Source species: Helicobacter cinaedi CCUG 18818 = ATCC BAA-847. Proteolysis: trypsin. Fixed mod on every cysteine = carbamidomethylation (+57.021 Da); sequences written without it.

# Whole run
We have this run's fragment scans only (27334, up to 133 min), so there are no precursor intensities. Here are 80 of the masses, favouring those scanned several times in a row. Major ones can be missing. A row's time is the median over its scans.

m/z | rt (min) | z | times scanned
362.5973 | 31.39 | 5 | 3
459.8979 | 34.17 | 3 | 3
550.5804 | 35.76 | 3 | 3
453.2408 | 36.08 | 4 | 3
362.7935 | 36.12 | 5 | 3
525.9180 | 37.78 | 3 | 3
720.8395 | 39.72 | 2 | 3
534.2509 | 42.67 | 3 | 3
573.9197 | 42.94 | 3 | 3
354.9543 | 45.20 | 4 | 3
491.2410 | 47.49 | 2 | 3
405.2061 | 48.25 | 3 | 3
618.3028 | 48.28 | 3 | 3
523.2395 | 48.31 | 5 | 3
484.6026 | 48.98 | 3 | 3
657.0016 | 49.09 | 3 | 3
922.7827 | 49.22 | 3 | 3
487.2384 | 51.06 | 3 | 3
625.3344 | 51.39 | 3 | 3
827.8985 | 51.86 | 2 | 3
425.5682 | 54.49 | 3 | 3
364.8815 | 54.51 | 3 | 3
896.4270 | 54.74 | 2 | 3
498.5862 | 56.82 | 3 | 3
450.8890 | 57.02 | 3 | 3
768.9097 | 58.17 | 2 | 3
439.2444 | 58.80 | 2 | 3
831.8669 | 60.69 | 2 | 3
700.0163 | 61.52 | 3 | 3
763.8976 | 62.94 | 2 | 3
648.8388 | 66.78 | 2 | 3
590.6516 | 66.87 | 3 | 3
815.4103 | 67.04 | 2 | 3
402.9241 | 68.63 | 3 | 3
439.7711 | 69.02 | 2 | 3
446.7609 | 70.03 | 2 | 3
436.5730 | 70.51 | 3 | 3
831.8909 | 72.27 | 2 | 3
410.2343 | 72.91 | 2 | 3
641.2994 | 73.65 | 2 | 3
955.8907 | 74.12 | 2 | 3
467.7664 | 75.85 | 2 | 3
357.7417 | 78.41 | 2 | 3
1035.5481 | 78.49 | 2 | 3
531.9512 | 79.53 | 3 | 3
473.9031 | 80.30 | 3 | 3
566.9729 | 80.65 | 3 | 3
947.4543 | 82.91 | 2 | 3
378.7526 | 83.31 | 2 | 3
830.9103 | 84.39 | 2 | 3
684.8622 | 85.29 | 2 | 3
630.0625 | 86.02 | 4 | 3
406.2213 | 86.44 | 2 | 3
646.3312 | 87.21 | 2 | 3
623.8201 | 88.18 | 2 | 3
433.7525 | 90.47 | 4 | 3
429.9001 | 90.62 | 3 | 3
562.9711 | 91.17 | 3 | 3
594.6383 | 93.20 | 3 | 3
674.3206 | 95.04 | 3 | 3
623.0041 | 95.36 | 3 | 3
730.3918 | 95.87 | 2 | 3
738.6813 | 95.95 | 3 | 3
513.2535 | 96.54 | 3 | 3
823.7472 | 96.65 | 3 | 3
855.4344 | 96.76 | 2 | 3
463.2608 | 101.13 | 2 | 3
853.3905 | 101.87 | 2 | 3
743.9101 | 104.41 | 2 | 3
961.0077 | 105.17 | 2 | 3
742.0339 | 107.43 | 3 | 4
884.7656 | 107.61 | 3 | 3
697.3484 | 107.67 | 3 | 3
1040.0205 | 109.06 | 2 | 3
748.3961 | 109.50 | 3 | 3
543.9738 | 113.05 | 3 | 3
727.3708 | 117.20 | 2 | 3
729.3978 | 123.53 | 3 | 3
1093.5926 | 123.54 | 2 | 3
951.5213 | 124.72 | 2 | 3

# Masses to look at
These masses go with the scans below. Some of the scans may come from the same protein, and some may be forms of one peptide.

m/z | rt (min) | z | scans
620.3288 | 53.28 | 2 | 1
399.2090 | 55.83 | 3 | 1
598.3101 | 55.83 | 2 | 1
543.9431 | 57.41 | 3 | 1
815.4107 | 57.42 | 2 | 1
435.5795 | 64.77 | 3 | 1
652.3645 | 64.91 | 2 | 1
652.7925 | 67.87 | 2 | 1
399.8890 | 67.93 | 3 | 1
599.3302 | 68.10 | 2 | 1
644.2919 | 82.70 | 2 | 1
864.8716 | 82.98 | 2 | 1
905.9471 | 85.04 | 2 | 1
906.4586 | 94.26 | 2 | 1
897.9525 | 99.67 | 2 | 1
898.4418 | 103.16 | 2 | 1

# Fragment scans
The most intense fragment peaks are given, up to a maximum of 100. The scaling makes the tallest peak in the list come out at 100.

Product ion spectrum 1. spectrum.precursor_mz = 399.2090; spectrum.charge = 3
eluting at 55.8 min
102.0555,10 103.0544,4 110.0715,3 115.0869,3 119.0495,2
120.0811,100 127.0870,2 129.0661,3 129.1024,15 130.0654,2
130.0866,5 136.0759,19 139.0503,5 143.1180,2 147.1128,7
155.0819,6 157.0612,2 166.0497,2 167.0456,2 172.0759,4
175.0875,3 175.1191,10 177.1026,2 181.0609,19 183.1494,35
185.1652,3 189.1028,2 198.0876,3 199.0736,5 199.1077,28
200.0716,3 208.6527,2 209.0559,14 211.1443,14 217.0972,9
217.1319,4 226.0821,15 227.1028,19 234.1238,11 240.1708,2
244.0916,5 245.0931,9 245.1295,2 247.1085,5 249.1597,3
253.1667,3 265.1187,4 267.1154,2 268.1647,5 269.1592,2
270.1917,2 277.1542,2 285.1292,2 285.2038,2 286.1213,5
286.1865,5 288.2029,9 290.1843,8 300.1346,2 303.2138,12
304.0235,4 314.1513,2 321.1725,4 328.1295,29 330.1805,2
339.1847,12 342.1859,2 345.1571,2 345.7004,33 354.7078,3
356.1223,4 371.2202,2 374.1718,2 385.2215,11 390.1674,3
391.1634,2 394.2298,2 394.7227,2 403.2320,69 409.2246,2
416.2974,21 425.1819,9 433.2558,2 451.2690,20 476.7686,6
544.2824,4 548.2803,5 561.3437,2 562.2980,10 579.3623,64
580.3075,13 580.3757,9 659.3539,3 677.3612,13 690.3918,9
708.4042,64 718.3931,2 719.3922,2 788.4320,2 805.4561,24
First choice: ENFPEYLRK
Confidence: almost certain
Also possible: n/a
Source protein: a variant or close relative of Thioredoxin reductase (HCCG_02310, A0ABN0BE38)
Matched peaks:
102.0555 a1
120.0811 imm. F
129.1024 y1-H2O
130.0866 y1-NH3
136.0759 imm. Y
147.1128 y1
199.1077 int(PE-CO)
208.6527 y3++
217.1319 int(FP-CO)
226.0821 b2-H2O
227.1028 int(PE)
244.0916 b2
245.1295 int(FP)
249.1597 int(YL-CO)
269.1592 y6+++
270.1917 int(LR)
277.1542 int(YL)
285.2038 y2-H2O
286.1865 y2-NH3
290.1843 y4++
303.2138 y2
345.7004 y5-H2O++
354.7078 y5++
374.1718 int(FPE)
390.1674 int(PEY)
391.1634 b3
394.2298 y6-H2O++
394.7227 y6-NH3++
403.2320 y6++
416.2974 y3
433.2558 int(YLR)
476.7686 y7++
562.2980 int(EYLR)
579.3623 y4
659.3539 int(PEYLR)
690.3918 y5-H2O
708.4042 y5
788.4320 y6-NH3
805.4561 y6

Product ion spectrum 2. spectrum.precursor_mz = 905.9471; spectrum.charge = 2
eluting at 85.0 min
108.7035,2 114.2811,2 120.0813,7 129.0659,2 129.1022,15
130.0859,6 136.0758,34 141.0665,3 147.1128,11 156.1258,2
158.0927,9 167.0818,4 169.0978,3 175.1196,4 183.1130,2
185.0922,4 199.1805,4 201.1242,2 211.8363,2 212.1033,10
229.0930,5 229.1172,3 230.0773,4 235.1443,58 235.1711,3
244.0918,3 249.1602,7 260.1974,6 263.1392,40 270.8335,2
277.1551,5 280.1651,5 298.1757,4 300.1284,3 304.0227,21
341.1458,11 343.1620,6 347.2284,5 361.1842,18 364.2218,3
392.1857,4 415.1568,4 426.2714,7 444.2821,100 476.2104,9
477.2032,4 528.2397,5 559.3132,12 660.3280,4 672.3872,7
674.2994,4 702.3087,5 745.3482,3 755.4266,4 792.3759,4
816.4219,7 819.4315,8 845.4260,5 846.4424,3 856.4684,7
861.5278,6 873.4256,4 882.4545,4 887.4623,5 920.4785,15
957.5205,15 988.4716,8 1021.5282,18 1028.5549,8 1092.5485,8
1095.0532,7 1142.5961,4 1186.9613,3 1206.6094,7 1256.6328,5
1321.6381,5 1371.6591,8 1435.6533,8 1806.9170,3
First choice: VYLDNNATTM(ox)LDPSIK
Confidence: almost certain
Also possible: n/a
Source protein: cysteine desulfurase (nifS, A0AAI8QG93)
Matched peaks:
129.1022 y1-H2O
130.0859 y1-NH3
136.0758 imm. Y
147.1128 y1
167.0818 int(PS-H2O)
183.1130 int(SI-H2O)
185.0922 int(PS)
201.1242 int(SI)
229.0930 int(NN)
229.1172 int(LD)
230.0773 int(DN)
235.1443 a2
249.1602 int(YL-CO)
260.1974 y2
263.1392 b2
277.1551 int(YL)
280.1651 int(PSI-H2O)
298.1757 int(PSI)
300.1284 int(NNA)
343.1620 int(LDN)
347.2284 y3
415.1568 int(DNNA)
426.2714 y4-H2O
444.2821 y4
477.2032 int(TM(ox)LD)
559.3132 y5
672.3872 y6
702.3087 b6-NH3
755.4266 y7-CH4SO
819.4315 y7
873.4256 b8-H2O
920.4785 y8
957.5205 y9-CH4SO
1021.5282 y9
1092.5485 y10
1206.6094 y11
1435.6533 y13

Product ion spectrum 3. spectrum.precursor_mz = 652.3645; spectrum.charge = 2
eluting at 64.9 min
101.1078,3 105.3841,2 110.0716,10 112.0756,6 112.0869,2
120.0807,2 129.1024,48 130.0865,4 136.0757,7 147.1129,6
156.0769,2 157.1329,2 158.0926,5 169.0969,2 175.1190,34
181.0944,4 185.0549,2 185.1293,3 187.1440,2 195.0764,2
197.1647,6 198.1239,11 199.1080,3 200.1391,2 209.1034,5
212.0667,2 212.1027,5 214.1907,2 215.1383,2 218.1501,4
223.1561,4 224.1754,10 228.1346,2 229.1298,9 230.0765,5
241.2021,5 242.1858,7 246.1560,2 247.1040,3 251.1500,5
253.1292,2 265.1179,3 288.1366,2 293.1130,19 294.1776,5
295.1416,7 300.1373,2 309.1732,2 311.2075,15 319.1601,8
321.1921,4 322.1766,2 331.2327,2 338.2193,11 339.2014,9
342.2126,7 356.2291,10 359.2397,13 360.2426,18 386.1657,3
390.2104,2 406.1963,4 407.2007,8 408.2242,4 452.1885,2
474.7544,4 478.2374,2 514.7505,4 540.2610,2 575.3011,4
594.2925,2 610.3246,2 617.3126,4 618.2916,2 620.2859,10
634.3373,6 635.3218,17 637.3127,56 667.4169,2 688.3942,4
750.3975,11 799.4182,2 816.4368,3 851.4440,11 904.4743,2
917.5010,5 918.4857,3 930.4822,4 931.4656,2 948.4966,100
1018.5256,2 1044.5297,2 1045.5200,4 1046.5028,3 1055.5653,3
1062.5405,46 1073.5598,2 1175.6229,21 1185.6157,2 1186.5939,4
First choice: KLNPTIPAMYR
Confidence: almost certain
Also possible: n/a
Source protein: Thioredoxin reductase (HCCG_02310, A0ABN0BE38)
Matched peaks:
101.1078 a1
112.0869 imm. R-NH3
136.0757 imm. Y
158.0926 y1-NH3
169.0969 int(PA)
175.1190 y1
187.1440 int(TI-CO)
199.1080 int(PT)
200.1391 int(LN-CO)
212.1027 int(NP)
214.1907 a2
215.1383 int(TI)
224.1754 b2-H2O
228.1346 int(LN)
242.1858 b2
300.1373 int(PAM)
319.1601 y5++
338.2193 b3-H2O
339.2014 b3-NH3
356.2291 b3
474.7544 y8++
540.2610 y4
620.2859 y5-NH3
637.3127 y5
667.4169 b6
750.3975 y6
851.4440 y7
930.4822 y8-H2O
931.4656 y8-NH3
948.4966 y8
1044.5297 y9-H2O
1045.5200 y9-NH3
1062.5405 y9
1175.6229 y10

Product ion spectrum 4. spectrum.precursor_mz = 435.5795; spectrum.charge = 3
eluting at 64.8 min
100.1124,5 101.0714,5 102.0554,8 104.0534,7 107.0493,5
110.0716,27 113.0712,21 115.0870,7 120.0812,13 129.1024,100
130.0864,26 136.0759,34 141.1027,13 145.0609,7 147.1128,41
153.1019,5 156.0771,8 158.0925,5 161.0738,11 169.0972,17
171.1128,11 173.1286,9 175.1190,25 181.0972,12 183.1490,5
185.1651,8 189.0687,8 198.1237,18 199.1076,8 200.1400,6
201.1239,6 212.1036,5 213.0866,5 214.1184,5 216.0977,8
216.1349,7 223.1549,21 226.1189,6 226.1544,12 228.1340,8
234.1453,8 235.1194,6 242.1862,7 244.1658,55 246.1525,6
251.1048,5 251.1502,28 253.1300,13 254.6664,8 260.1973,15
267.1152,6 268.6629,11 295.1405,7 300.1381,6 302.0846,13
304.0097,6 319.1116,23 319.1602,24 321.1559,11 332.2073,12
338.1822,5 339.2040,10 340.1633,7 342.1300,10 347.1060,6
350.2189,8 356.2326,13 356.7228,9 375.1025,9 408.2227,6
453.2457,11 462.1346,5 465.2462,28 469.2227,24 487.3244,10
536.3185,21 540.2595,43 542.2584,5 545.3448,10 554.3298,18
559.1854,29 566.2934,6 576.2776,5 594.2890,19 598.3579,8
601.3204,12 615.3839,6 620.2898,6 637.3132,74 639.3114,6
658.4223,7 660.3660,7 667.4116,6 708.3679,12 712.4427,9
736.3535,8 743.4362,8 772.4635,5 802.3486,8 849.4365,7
First choice: KLNPTIPAMYR isolated at M+1
Confidence: almost certain
Also possible: n/a
Source protein: Thioredoxin reductase (HCCG_02310, A0ABN0BE38)
Matched peaks:
104.0534 imm. M
136.0759 imm. Y
158.0925 y1-NH3
175.1190 y1
242.1862 b2
268.6629 b5-H2O++
300.1381 int(PAM)
319.1602 y5++
321.1559 y2-NH3
338.1822 y2
339.2040 b3-NH3
356.2326 b3
469.2227 y3
536.3185 b5-H2O
540.2595 y4
554.3298 b5
620.2898 y5-NH3
637.3132 y5
667.4116 b6

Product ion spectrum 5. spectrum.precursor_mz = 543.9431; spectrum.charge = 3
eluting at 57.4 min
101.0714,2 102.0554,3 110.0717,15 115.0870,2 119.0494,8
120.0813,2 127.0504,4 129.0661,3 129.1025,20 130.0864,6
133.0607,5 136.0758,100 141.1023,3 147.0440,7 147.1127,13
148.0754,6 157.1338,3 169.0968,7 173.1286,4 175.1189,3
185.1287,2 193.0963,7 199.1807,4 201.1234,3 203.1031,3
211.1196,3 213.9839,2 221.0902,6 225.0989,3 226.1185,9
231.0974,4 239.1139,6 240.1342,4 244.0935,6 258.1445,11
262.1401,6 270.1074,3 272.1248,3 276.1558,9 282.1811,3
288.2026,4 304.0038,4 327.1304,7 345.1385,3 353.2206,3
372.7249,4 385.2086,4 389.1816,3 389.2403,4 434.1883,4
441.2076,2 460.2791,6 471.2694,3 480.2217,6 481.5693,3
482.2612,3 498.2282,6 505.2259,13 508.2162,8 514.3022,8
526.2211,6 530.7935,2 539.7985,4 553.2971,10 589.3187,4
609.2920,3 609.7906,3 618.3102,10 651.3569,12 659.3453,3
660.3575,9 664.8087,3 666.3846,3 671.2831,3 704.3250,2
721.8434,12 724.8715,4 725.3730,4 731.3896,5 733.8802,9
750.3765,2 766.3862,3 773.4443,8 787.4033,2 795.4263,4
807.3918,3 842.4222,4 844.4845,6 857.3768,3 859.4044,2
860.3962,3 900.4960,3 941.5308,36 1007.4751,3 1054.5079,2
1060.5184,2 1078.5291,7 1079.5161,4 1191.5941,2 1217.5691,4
First choice: YGTETHPAIAEAIEK
Confidence: almost certain
Also possible: n/a
Source protein: cysteine desulfurase (nifS, A0AAI8QG93)
Matched peaks:
102.0554 imm. E
110.0717 imm. H
129.1025 y1-H2O
130.0864 y1-NH3
136.0758 imm. Y
141.1023 int(PA-CO)
147.1127 y1
157.1338 int(AI-CO)
169.0968 int(PA)
185.1287 int(AI)
193.0963 a2
203.1031 int(TE-CO)
211.1196 int(TH-CO)
221.0902 b2
231.0974 int(TE)
239.1139 int(TH)
258.1445 y2-H2O
272.1248 int(AEA)
276.1558 y2
282.1811 int(PAI)
353.2206 int(PAIA)
385.2086 int(AIAE)
389.2403 y3
460.2791 y4
471.2694 y9++
482.2612 int(PAIAE)
530.7935 y10-H2O++
539.7985 y10++
553.2971 int(PAIAEA)
589.3187 y5
660.3575 y6
671.2831 b6-H2O
724.8715 y14-H2O++
725.3730 y14-NH3++
733.8802 y14++
773.4443 y7
844.4845 y8
857.3768 b8
941.5308 y9
Another precursor seems to contribute: IKKGDMVQIIAGDDK (3+, m/z 544.30): y2 262.1401, y4 434.1883, y5 505.2259, y6 618.3102, y7 731.3896, b8 900.4960

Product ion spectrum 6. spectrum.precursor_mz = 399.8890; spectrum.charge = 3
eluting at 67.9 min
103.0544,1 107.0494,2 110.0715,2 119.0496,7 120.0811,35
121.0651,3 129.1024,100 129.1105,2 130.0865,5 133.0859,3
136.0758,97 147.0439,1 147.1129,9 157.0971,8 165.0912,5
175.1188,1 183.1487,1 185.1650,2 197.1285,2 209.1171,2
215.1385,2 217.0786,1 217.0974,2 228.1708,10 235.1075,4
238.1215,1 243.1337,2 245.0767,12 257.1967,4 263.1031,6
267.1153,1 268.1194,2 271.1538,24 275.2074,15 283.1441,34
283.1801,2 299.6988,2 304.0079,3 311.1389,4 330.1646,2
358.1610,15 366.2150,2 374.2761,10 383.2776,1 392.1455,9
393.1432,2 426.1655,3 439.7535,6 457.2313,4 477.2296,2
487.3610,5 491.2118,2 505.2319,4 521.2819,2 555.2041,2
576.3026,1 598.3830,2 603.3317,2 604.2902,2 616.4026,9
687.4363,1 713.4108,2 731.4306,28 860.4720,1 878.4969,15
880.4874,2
First choice: GVYFDEIVKK
Confidence: almost certain
Also possible: n/a
Source protein: cysteine desulfurase (nifS, A0AAI8QG93)
Matched peaks:
120.0811 imm. F
129.1024 a2
130.0865 y1-NH3
136.0758 imm. Y
147.1129 y1
157.0971 b2
215.1385 int(EI-CO)
228.1708 int(VK)
235.1075 int(FD-CO)
243.1337 int(EI)
245.0767 int(DE)
257.1967 y2-H2O
263.1031 int(FD)
275.2074 y2
283.1441 int(YF-CO)
299.6988 y5-H2O++
311.1389 int(YF)
358.1610 int(DEI)
366.2150 y6++
374.2761 y3
392.1455 int(FDE)
426.1655 int(YFD)
439.7535 y7++
457.2313 int(DEIV)
487.3610 y4
505.2319 int(FDEI)
521.2819 y8++
555.2041 int(YFDE)
616.4026 y5
731.4306 y6
878.4969 y7

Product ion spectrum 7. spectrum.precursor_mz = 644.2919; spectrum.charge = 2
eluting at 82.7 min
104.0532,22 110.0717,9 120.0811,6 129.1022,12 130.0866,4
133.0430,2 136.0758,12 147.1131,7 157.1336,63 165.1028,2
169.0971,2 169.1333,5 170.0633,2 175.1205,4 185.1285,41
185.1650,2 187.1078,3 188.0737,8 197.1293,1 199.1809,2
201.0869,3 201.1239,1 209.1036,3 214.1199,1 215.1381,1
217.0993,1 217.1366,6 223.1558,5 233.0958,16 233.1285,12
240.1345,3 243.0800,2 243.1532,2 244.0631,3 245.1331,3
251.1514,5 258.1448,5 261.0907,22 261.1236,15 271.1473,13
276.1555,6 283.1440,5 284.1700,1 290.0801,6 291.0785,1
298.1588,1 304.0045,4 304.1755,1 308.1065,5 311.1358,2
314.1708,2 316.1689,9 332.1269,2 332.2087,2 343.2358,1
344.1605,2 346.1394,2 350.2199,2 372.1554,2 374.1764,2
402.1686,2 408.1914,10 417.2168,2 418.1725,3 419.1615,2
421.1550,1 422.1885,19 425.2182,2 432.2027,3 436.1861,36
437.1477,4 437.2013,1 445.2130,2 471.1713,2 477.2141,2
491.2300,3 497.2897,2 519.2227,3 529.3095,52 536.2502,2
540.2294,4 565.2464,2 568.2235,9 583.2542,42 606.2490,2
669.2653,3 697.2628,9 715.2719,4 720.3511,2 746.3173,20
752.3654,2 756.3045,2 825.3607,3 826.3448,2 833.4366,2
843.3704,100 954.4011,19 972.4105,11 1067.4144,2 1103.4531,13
First choice: ALMEPYFCEK
Confidence: almost certain
Also possible: n/a
Source protein: cysteine desulfurase (nifS, A0AAI8QG93)
Matched peaks:
104.0532 imm. M
120.0811 imm. F
129.1022 y1-H2O
130.0866 y1-NH3
133.0430 imm. C(cam)
136.0758 imm. Y
147.1131 y1
157.1336 a2
185.1285 b2
217.1366 int(LM-CO)
233.0958 int(ME-CO)
233.1285 int(PY-CO)
243.0800 int(ME-H2O)
245.1331 int(LM)
258.1448 y2-H2O
261.0907 int(ME)
261.1236 int(PY)
276.1555 y2
290.0801 int(CE)
298.1588 b3-H2O
308.1065 int(FC)
316.1689 b3
374.1764 int(LME)
408.1914 int(PYF)
417.2168 a4
418.1725 y3-H2O
419.1615 y3-NH3
422.1885 y6++
436.1861 y3
437.1477 int(FCE)
445.2130 b4
471.1713 int(YFC)
565.2464 y4-H2O
568.2235 int(PYFC)
583.2542 y4
697.2628 int(PYFCE)
746.3173 y5
825.3607 y6-H2O
826.3448 y6-NH3
843.3704 y6
954.4011 y7-H2O
972.4105 y7
1103.4531 y8

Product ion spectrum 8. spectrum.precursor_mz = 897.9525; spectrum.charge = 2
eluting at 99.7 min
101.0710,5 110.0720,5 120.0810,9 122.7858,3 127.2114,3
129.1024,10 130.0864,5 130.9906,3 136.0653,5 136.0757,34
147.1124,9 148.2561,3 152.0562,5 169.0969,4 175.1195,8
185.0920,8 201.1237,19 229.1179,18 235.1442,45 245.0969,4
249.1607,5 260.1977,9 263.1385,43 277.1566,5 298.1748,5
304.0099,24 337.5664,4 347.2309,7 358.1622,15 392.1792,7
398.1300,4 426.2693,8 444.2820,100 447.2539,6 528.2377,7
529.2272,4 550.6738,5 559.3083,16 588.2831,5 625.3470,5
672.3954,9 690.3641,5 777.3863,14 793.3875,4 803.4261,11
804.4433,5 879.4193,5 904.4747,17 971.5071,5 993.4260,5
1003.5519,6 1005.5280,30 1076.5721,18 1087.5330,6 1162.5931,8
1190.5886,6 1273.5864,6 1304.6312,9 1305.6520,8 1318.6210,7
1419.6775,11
Compared with scan 2, this peptide measures about 15.99 Da lighter. The peaks in common include scan 2's b2, y1, y2, y3, y4, y5 and y6. Shifted by that mass: scan 2's y7 to 803.4261, y8 to 904.4747, y9 to 1005.5280, y10 to 1076.5721, y13 to 1419.6775.
First choice: VYLDNNATTMLDPSIK
Confidence: almost certain
Also possible: n/a
Source protein: cysteine desulfurase (nifS, A0AAI8QG93)
Matched peaks:
129.1024 y1-H2O
130.0864 y1-NH3
136.0757 imm. Y
147.1124 y1
185.0920 int(PS)
201.1237 int(SI)
229.1179 int(LD)
235.1442 a2
249.1607 int(YL-CO)
260.1977 y2
263.1385 b2
277.1566 int(YL)
298.1748 int(PSI)
347.2309 y3
392.1792 int(YLD)
426.2693 y4-H2O
444.2820 y4
559.3083 y5
672.3954 y6
803.4261 y7
904.4747 y8
1005.5280 y9
1076.5721 y10
1190.5886 y11
1304.6312 y12
1419.6775 y13

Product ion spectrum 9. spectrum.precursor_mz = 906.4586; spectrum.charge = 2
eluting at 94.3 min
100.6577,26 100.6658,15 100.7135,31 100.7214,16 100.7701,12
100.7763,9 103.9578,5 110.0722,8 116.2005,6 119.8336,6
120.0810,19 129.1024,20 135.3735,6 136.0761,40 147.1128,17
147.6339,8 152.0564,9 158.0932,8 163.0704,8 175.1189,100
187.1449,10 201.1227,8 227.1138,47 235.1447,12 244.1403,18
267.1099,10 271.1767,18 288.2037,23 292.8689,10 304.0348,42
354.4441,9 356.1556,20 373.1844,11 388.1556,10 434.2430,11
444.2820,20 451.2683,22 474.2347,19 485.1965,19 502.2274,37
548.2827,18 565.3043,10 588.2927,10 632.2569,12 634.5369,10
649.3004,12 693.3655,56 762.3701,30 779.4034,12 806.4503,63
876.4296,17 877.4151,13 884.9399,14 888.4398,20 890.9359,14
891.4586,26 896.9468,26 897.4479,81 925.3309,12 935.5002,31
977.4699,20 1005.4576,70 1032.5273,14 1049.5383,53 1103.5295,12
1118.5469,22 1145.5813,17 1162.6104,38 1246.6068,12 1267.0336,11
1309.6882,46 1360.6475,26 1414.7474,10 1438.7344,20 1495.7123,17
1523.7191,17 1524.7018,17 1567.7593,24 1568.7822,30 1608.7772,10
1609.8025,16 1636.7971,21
First choice: SREEFLNEIGANYIR isolated at M+1
Confidence: almost certain
Also possible: n/a
Source protein: Thioredoxin reductase (HCCG_02310, A0ABN0BE38)
Matched peaks:
120.0810 imm. F
136.0761 imm. Y
158.0932 y1-NH3
175.1189 y1
227.1138 b2-NH3
244.1403 b2
271.1767 y2-NH3
288.2037 y2
356.1556 b3-NH3
373.1844 b3
434.2430 y3-NH3
451.2683 y3
474.2347 a4
485.1965 b4-NH3
502.2274 b4
548.2827 y4-NH3
565.3043 y4
588.2927 b10++
632.2569 b5-NH3
649.3004 b5
693.3655 y6
762.3701 b6
806.4503 y7
876.4296 b7
896.9468 p-H2O++
897.4479 p-NH3++
935.5002 y8
977.4699 a8
1005.4576 b8
1032.5273 y9-NH3
1049.5383 y9
1118.5469 b9
1145.5813 y10-NH3
1162.6104 y10
1246.6068 b11
1309.6882 y11
1360.6475 b12
1438.7344 y12
1495.7123 a13
1523.7191 b13
1567.7593 y13
1636.7971 b14

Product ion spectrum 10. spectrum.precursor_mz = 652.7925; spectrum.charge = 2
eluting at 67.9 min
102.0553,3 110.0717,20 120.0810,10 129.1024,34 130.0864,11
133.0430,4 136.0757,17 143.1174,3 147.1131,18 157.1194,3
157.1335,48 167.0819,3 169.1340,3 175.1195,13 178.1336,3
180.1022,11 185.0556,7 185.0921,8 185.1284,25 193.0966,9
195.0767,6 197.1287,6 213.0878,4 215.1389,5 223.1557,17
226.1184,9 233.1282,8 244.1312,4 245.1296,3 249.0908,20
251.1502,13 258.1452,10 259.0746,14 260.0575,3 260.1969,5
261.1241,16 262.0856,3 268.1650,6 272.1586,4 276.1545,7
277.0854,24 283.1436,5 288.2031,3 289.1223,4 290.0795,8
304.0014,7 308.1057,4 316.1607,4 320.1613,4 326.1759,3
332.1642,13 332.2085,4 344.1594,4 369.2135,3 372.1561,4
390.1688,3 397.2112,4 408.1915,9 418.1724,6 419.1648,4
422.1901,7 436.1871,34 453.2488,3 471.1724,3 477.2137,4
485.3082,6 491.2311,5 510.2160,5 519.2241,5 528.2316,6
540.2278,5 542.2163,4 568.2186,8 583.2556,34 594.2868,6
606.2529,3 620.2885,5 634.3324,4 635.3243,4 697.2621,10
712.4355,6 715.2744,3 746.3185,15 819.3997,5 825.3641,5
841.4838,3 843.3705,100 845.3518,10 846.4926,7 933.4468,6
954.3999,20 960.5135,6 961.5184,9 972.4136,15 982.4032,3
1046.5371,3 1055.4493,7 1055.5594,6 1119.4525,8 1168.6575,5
First choice: ALM(ox)EPYFCEK isolated at M+1
Confidence: almost certain
Also possible: n/a
Source protein: cysteine desulfurase (nifS, A0AAI8QG93)
Matched peaks:
102.0553 imm. E
120.0810 imm. F
129.1024 y1-H2O
130.0864 y1-NH3
133.0430 imm. C(cam)
136.0757 imm. Y
147.1131 y1
157.1335 a2
185.1284 b2
233.1282 int(PY-CO)
249.0908 int(M(ox)E-CO)
258.1452 y2-H2O
259.0746 int(M(ox)E-H2O)
261.1241 int(PY)
262.0856 int(CE-CO)
268.1650 b3-CH4SO
276.1545 y2
277.0854 int(M(ox)E)
290.0795 int(CE)
308.1057 int(FC)
332.1642 b3
372.1561 int(LM(ox)E-H2O)
390.1688 int(LM(ox)E)
397.2112 b4-CH4SO
408.1915 int(PYF)
418.1724 y3-H2O
419.1648 y3-NH3
422.1901 y6++
436.1871 y3
471.1724 int(YFC)
583.2556 y4
620.2885 p-CH4SO++
697.2621 int(PYFCE)
746.3185 y5
825.3641 y6-H2O
843.3705 y6
954.3999 y7-H2O
972.4136 y7
1055.4493 y8-CH4SO
1119.4525 y8

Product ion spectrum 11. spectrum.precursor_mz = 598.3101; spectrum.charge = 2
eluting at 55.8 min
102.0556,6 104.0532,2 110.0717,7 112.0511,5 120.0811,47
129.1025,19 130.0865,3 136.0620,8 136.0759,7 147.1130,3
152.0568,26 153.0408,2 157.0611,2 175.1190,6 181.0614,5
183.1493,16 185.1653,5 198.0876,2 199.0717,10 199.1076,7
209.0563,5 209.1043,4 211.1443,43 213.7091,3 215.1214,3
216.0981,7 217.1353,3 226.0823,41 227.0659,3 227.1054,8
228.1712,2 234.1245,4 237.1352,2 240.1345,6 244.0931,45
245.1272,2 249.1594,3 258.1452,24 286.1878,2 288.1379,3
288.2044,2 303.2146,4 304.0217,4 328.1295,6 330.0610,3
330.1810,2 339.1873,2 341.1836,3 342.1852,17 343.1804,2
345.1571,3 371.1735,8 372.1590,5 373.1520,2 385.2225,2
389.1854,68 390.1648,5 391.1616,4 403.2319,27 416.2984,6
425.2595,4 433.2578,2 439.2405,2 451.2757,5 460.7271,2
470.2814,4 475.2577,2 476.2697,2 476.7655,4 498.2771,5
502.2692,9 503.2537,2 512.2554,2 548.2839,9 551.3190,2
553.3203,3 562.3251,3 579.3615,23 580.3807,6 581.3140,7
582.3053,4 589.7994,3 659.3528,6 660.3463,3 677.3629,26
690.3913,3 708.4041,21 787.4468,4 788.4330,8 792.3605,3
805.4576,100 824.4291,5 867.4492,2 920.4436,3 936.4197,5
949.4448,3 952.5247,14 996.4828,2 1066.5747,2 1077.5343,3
Same neutral mass as scan 1, in a different charge state and at about the same time. Shared peaks include that scan's y1, y2, y3, y4, y5, y6, y6++ and y7++.
First choice: ENFPEYLRK
Confidence: almost certain
Also possible: n/a
Source protein: a variant or close relative of Thioredoxin reductase (HCCG_02310, A0ABN0BE38)
Matched peaks:
102.0556 a1
120.0811 imm. F
129.1025 y1-H2O
130.0865 y1-NH3
136.0759 imm. Y
147.1130 y1
216.0981 a2
217.1353 int(FP-CO)
226.0823 b2-H2O
227.0659 b2-NH3
244.0931 b2
245.1272 int(FP)
286.1878 y2-NH3
303.2146 y2
372.1590 int(PEY-H2O)
373.1520 b3-H2O
390.1648 int(PEY)
391.1616 b3
403.2319 y6++
416.2984 y3
433.2578 int(YLR)
476.7655 y7++
503.2537 int(PEYL)
579.3615 y4
589.7994 p-NH3++
659.3528 int(PEYLR)
690.3913 y5-H2O
708.4041 y5
787.4468 y6-H2O
788.4330 y6-NH3
805.4576 y6
952.5247 y7
1066.5747 y8

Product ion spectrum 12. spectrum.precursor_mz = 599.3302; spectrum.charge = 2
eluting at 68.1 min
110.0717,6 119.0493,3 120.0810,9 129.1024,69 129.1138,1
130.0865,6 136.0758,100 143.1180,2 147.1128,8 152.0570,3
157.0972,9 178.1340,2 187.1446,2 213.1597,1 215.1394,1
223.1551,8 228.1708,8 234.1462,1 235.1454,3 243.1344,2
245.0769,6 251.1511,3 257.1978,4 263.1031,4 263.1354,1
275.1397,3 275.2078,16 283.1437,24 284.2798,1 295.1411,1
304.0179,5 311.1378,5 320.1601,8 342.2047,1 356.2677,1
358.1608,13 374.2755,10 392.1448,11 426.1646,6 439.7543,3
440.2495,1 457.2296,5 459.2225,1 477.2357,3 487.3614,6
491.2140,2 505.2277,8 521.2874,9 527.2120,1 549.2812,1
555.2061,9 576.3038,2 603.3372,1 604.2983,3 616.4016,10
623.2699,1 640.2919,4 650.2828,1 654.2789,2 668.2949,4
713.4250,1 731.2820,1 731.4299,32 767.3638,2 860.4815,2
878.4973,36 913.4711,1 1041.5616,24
Same neutral mass as scan 6, in a different charge state and at about the same time. Recurring here: scan 6's y2, y3, y4, y5, y6, y7, y7++ and y8++.
First choice: GVYFDEIVKK
Confidence: almost certain
Also possible: n/a
Source protein: cysteine desulfurase (nifS, A0AAI8QG93)
Matched peaks:
120.0810 imm. F
129.1024 a2
130.0865 y1-NH3
136.0758 imm. Y
147.1128 y1
157.0972 b2
213.1597 int(IV)
215.1394 int(EI-CO)
228.1708 int(VK)
243.1344 int(EI)
245.0769 int(DE)
257.1978 y2-H2O
263.1031 int(FD)
275.2078 y2
283.1437 int(YF-CO)
311.1378 int(YF)
320.1601 b3
342.2047 int(EIV)
356.2677 y3-H2O
358.1608 int(DEI)
374.2755 y3
392.1448 int(FDE)
426.1646 int(YFD)
439.7543 y7++
457.2296 int(DEIV)
487.3614 y4
505.2277 int(FDEI)
521.2874 y8++
555.2061 int(YFDE)
616.4016 y5
713.4250 y6-H2O
731.4299 y6
860.4815 y7-H2O
878.4973 y7
1041.5616 y8

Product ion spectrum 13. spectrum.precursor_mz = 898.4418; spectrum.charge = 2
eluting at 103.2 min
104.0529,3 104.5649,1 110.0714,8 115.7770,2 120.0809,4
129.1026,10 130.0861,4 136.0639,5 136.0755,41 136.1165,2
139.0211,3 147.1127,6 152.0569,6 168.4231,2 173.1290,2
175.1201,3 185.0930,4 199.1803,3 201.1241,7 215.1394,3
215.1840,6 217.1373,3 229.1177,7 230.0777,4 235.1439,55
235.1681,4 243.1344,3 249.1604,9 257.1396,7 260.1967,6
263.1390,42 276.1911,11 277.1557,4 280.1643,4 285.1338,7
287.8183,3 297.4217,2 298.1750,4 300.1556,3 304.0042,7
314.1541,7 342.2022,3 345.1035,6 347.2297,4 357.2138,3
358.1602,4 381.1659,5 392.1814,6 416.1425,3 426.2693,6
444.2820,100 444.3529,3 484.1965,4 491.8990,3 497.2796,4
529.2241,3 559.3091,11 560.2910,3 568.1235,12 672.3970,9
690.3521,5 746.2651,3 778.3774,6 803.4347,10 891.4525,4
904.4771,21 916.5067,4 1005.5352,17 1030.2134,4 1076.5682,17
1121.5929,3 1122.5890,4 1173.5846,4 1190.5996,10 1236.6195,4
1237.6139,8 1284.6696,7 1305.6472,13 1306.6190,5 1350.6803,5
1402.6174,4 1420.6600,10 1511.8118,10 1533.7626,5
Compared with scan 8, this peptide measures about 0.98 Da heavier. Recurring here: that scan's y4, y5, y6, y7, y8, y9, y10 and y11. Shifted by that mass: scan 8's y13 to 1420.6600.
First choice: VYLDN(deam)NATTMLDPSIK
Confidence: highly likely
Also possible: n/a
Source protein: cysteine desulfurase (nifS, A0AAI8QG93)
Matched peaks:
104.0529 imm. M
129.1026 y1-H2O
130.0861 y1-NH3
136.0755 imm. Y
147.1127 y1
173.1290 int(SI-CO)
185.0930 int(PS)
201.1241 int(SI)
229.1177 int(LD)
230.0777 int(N(deam)N)
235.1439 a2
249.1604 int(YL-CO)
260.1967 y2
263.1390 b2
277.1557 int(YL)
280.1643 int(PSI-H2O)
298.1750 int(PSI)
345.1035 int(DN(deam)N)
347.2297 y3
392.1814 int(YLD)
416.1425 int(DN(deam)NA)
426.2693 y4-H2O
444.2820 y4
559.3091 y5
672.3970 y6
803.4347 y7
904.4771 y8
1005.5352 y9
1076.5682 y10
1173.5846 y11-NH3
1190.5996 y11
1305.6472 y12
1420.6600 y13
1533.7626 y14

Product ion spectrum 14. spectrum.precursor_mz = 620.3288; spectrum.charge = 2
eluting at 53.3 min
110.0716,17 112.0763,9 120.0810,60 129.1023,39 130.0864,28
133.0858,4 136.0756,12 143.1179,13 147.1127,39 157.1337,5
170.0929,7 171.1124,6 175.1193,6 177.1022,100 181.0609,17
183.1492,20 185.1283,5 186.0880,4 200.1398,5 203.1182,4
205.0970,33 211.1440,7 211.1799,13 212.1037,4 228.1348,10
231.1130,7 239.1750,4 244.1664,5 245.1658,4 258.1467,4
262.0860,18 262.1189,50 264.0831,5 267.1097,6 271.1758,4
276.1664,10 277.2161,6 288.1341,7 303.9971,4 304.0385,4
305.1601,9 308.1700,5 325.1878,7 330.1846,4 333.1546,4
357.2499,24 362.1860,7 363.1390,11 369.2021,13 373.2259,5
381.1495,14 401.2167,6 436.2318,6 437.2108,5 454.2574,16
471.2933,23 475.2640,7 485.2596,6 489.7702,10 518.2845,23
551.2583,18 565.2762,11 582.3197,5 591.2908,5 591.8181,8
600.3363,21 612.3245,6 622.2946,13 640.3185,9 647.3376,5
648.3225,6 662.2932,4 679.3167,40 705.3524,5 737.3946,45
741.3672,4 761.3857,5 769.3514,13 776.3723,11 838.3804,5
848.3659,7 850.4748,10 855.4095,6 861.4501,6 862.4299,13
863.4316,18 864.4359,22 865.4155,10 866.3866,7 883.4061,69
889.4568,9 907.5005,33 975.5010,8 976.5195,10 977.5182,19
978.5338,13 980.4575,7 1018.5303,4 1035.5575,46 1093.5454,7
First choice: GFGAGLHENPIK
Confidence: almost certain
Also possible: n/a
Source protein: Thioredoxin reductase (HCCG_02310, A0ABN0BE38)
Matched peaks:
110.0716 imm. H
120.0810 imm. F
129.1023 y1-H2O
130.0864 y1-NH3
143.1179 int(GL-CO)
147.1127 y1
171.1124 int(GL)
177.1022 a2
183.1492 int(PI-CO)
186.0880 int(GAG)
205.0970 b2
211.1440 int(PI)
212.1037 int(NP)
262.1189 b3
267.1097 int(HE)
305.1601 a4
308.1700 int(GLH)
325.1878 int(NPI)
333.1546 b4
357.2499 y3
363.1390 int(HEN-H2O)
369.2021 y6++
381.1495 int(HEN)
454.2574 y8++
471.2933 y4
489.7702 y9++
518.2845 y10++
582.3197 y5-H2O
591.8181 y11++
600.3363 y5
612.3245 a7
640.3185 b7
737.3946 y6
850.4748 y7
855.4095 a9
866.3866 b9-NH3
883.4061 b9
907.5005 y8
978.5338 y9
980.4575 b10
1018.5303 y10-NH3
1035.5575 y10
1093.5454 b11

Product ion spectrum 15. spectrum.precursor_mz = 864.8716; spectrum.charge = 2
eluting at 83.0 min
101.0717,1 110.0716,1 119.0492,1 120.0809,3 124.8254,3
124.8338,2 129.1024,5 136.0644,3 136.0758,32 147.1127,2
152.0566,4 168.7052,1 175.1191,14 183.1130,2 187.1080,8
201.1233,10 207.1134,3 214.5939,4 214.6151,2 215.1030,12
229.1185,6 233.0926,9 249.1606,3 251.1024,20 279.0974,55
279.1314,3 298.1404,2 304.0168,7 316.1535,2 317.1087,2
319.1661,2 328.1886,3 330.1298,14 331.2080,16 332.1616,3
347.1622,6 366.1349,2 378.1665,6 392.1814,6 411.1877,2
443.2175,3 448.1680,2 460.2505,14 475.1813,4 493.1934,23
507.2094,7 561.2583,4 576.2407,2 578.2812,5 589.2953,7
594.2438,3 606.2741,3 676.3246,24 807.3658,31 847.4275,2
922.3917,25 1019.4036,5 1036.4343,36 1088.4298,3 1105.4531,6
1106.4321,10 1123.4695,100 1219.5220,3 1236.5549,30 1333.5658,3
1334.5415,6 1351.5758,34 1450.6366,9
First choice: YDVDLSNDMSEEGVR
Confidence: almost certain
Also possible: n/a
Source protein: Thioredoxin reductase (HCCG_02310, A0ABN0BE38)
Matched peaks:
136.0758 imm. Y
175.1191 y1
183.1130 int(LS-H2O)
187.1080 int(DV-CO)
201.1233 int(LS)
215.1030 int(DV)
229.1185 int(DL)
251.1024 a2
279.0974 b2
317.1087 int(SND)
328.1886 int(VDL)
330.1298 int(DVD)
331.2080 y3
378.1665 b3
460.2505 y4
475.1813 b4-H2O
493.1934 b4
578.2812 a5
589.2953 y5
606.2741 b5
676.3246 y6
922.3917 b8
1019.4036 y9-NH3
1036.4343 y9
1105.4531 y10-H2O
1106.4321 y10-NH3
1123.4695 y10
1219.5220 y11-NH3
1236.5549 y11
1333.5658 y12-H2O
1334.5415 y12-NH3
1351.5758 y12
1450.6366 y13

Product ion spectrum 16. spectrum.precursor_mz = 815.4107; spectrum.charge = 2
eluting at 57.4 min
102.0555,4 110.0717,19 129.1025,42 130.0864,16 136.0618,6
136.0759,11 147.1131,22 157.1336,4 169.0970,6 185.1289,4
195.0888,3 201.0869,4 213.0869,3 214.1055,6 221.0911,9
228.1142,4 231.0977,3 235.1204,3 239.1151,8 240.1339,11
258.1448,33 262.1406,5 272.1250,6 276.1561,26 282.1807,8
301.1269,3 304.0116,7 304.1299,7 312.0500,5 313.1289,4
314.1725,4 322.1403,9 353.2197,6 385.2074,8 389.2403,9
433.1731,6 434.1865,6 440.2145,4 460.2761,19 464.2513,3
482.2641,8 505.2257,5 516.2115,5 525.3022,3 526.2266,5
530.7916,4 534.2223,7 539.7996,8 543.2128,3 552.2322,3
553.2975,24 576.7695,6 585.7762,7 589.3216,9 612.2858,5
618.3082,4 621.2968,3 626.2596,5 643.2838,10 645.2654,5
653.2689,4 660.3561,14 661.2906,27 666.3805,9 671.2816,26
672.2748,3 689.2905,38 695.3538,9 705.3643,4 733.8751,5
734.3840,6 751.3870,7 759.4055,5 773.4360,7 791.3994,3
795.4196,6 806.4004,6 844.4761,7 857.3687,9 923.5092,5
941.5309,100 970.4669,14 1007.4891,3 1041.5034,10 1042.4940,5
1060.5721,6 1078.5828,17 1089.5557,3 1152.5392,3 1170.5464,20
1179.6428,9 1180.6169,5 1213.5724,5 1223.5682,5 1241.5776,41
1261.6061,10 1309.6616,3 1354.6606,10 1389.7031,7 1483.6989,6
Same neutral mass as scan 5, at another charge and at about the same time. Shared peaks include scan 5's y4, y5, y6, y7, y8, y9, y10++ and y14++.
First choice: YGTETHPAIAEAIEK
Confidence: almost certain
Also possible: n/a
Source protein: cysteine desulfurase (nifS, A0AAI8QG93)
Matched peaks:
102.0555 imm. E
110.0717 imm. H
129.1025 y1-H2O
130.0864 y1-NH3
136.0759 imm. Y
147.1131 y1
157.1336 int(AI-CO)
169.0970 int(PA)
185.1289 int(AI)
201.0869 int(AE)
213.0869 int(TE-H2O)
221.0911 b2
231.0977 int(TE)
235.1204 int(HP)
239.1151 int(TH)
258.1448 y2-H2O
272.1250 int(AEA)
276.1561 y2
282.1807 int(PAI)
304.1299 b3-H2O
314.1725 int(IAE)
322.1403 b3
353.2197 int(PAIA)
385.2074 int(AIAE)
389.2403 y3
433.1731 b4-H2O
460.2761 y4
482.2641 int(PAIAE)
530.7916 y10-H2O++
534.2223 b5-H2O
539.7996 y10++
552.2322 b5
553.2975 int(PAIAEA)
576.7695 b11-H2O++
585.7762 b11++
589.3216 y5
612.2858 b12-H2O++
621.2968 b12++
660.3561 y6
661.2906 a6
671.2816 b6-H2O
689.2905 b6
705.3643 y13++
733.8751 y14++
773.4360 y7
806.4004 p-H2O++
844.4761 y8
857.3687 b8
923.5092 y9-H2O
941.5309 y9
970.4669 b9
1041.5034 b10
1060.5721 y10-H2O
1078.5828 y10
1152.5392 b11-H2O
1170.5464 b11
1179.6428 y11
1223.5682 b12-H2O
1241.5776 b12
1354.6606 b13
1483.6989 b14
Another precursor seems to contribute: IKKGDMVQIIAGDDK (2+, m/z 815.95): y2 262.1406, y4 434.1865, y5 505.2257, y6 618.3082, y10 1089.5557, y12 1261.6061, y13 1389.7031

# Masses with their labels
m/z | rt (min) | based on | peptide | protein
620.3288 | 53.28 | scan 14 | GFGAGLHENPIK | Thioredoxin reductase (A0ABN0BE38)
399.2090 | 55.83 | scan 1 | ENFPEYLRK | a variant or close relative of Thioredoxin reductase (A0ABN0BE38)
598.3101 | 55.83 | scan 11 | ENFPEYLRK | a variant or close relative of Thioredoxin reductase (A0ABN0BE38)
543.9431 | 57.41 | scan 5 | YGTETHPAIAEAIEK | nifS
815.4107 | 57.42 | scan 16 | YGTETHPAIAEAIEK | nifS
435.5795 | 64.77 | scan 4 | KLNPTIPAMYR isolated at M+1 | Thioredoxin reductase (A0ABN0BE38)
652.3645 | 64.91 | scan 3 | KLNPTIPAMYR | Thioredoxin reductase (A0ABN0BE38)
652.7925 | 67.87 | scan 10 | ALM(ox)EPYFCEK isolated at M+1 | nifS
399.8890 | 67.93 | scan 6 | GVYFDEIVKK | nifS
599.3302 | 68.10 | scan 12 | GVYFDEIVKK | nifS
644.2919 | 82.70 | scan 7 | ALMEPYFCEK | nifS
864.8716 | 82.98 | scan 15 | YDVDLSNDMSEEGVR | Thioredoxin reductase (A0ABN0BE38)
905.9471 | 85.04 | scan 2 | VYLDNNATTM(ox)LDPSIK | nifS
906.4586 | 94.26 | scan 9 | SREEFLNEIGANYIR isolated at M+1 | Thioredoxin reductase (A0ABN0BE38)
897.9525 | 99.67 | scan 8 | VYLDNNATTMLDPSIK | nifS
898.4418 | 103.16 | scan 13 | VYLDN(deam)NATTMLDPSIK | nifS

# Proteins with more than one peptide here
- Scans 1, 3, 4, 9, 11, 14 and 15: 5 peptides of Thioredoxin reductase (HCCG_02310, A0ABN0BE38) or of its close relatives.
- Scans 2, 5, 6, 7, 8, 10, 12, 13 and 16: 4 peptides of cysteine desulfurase (nifS, A0AAI8QG93). These scans cover residues 4-29, 39-53 and 82-91 of its 388 residues.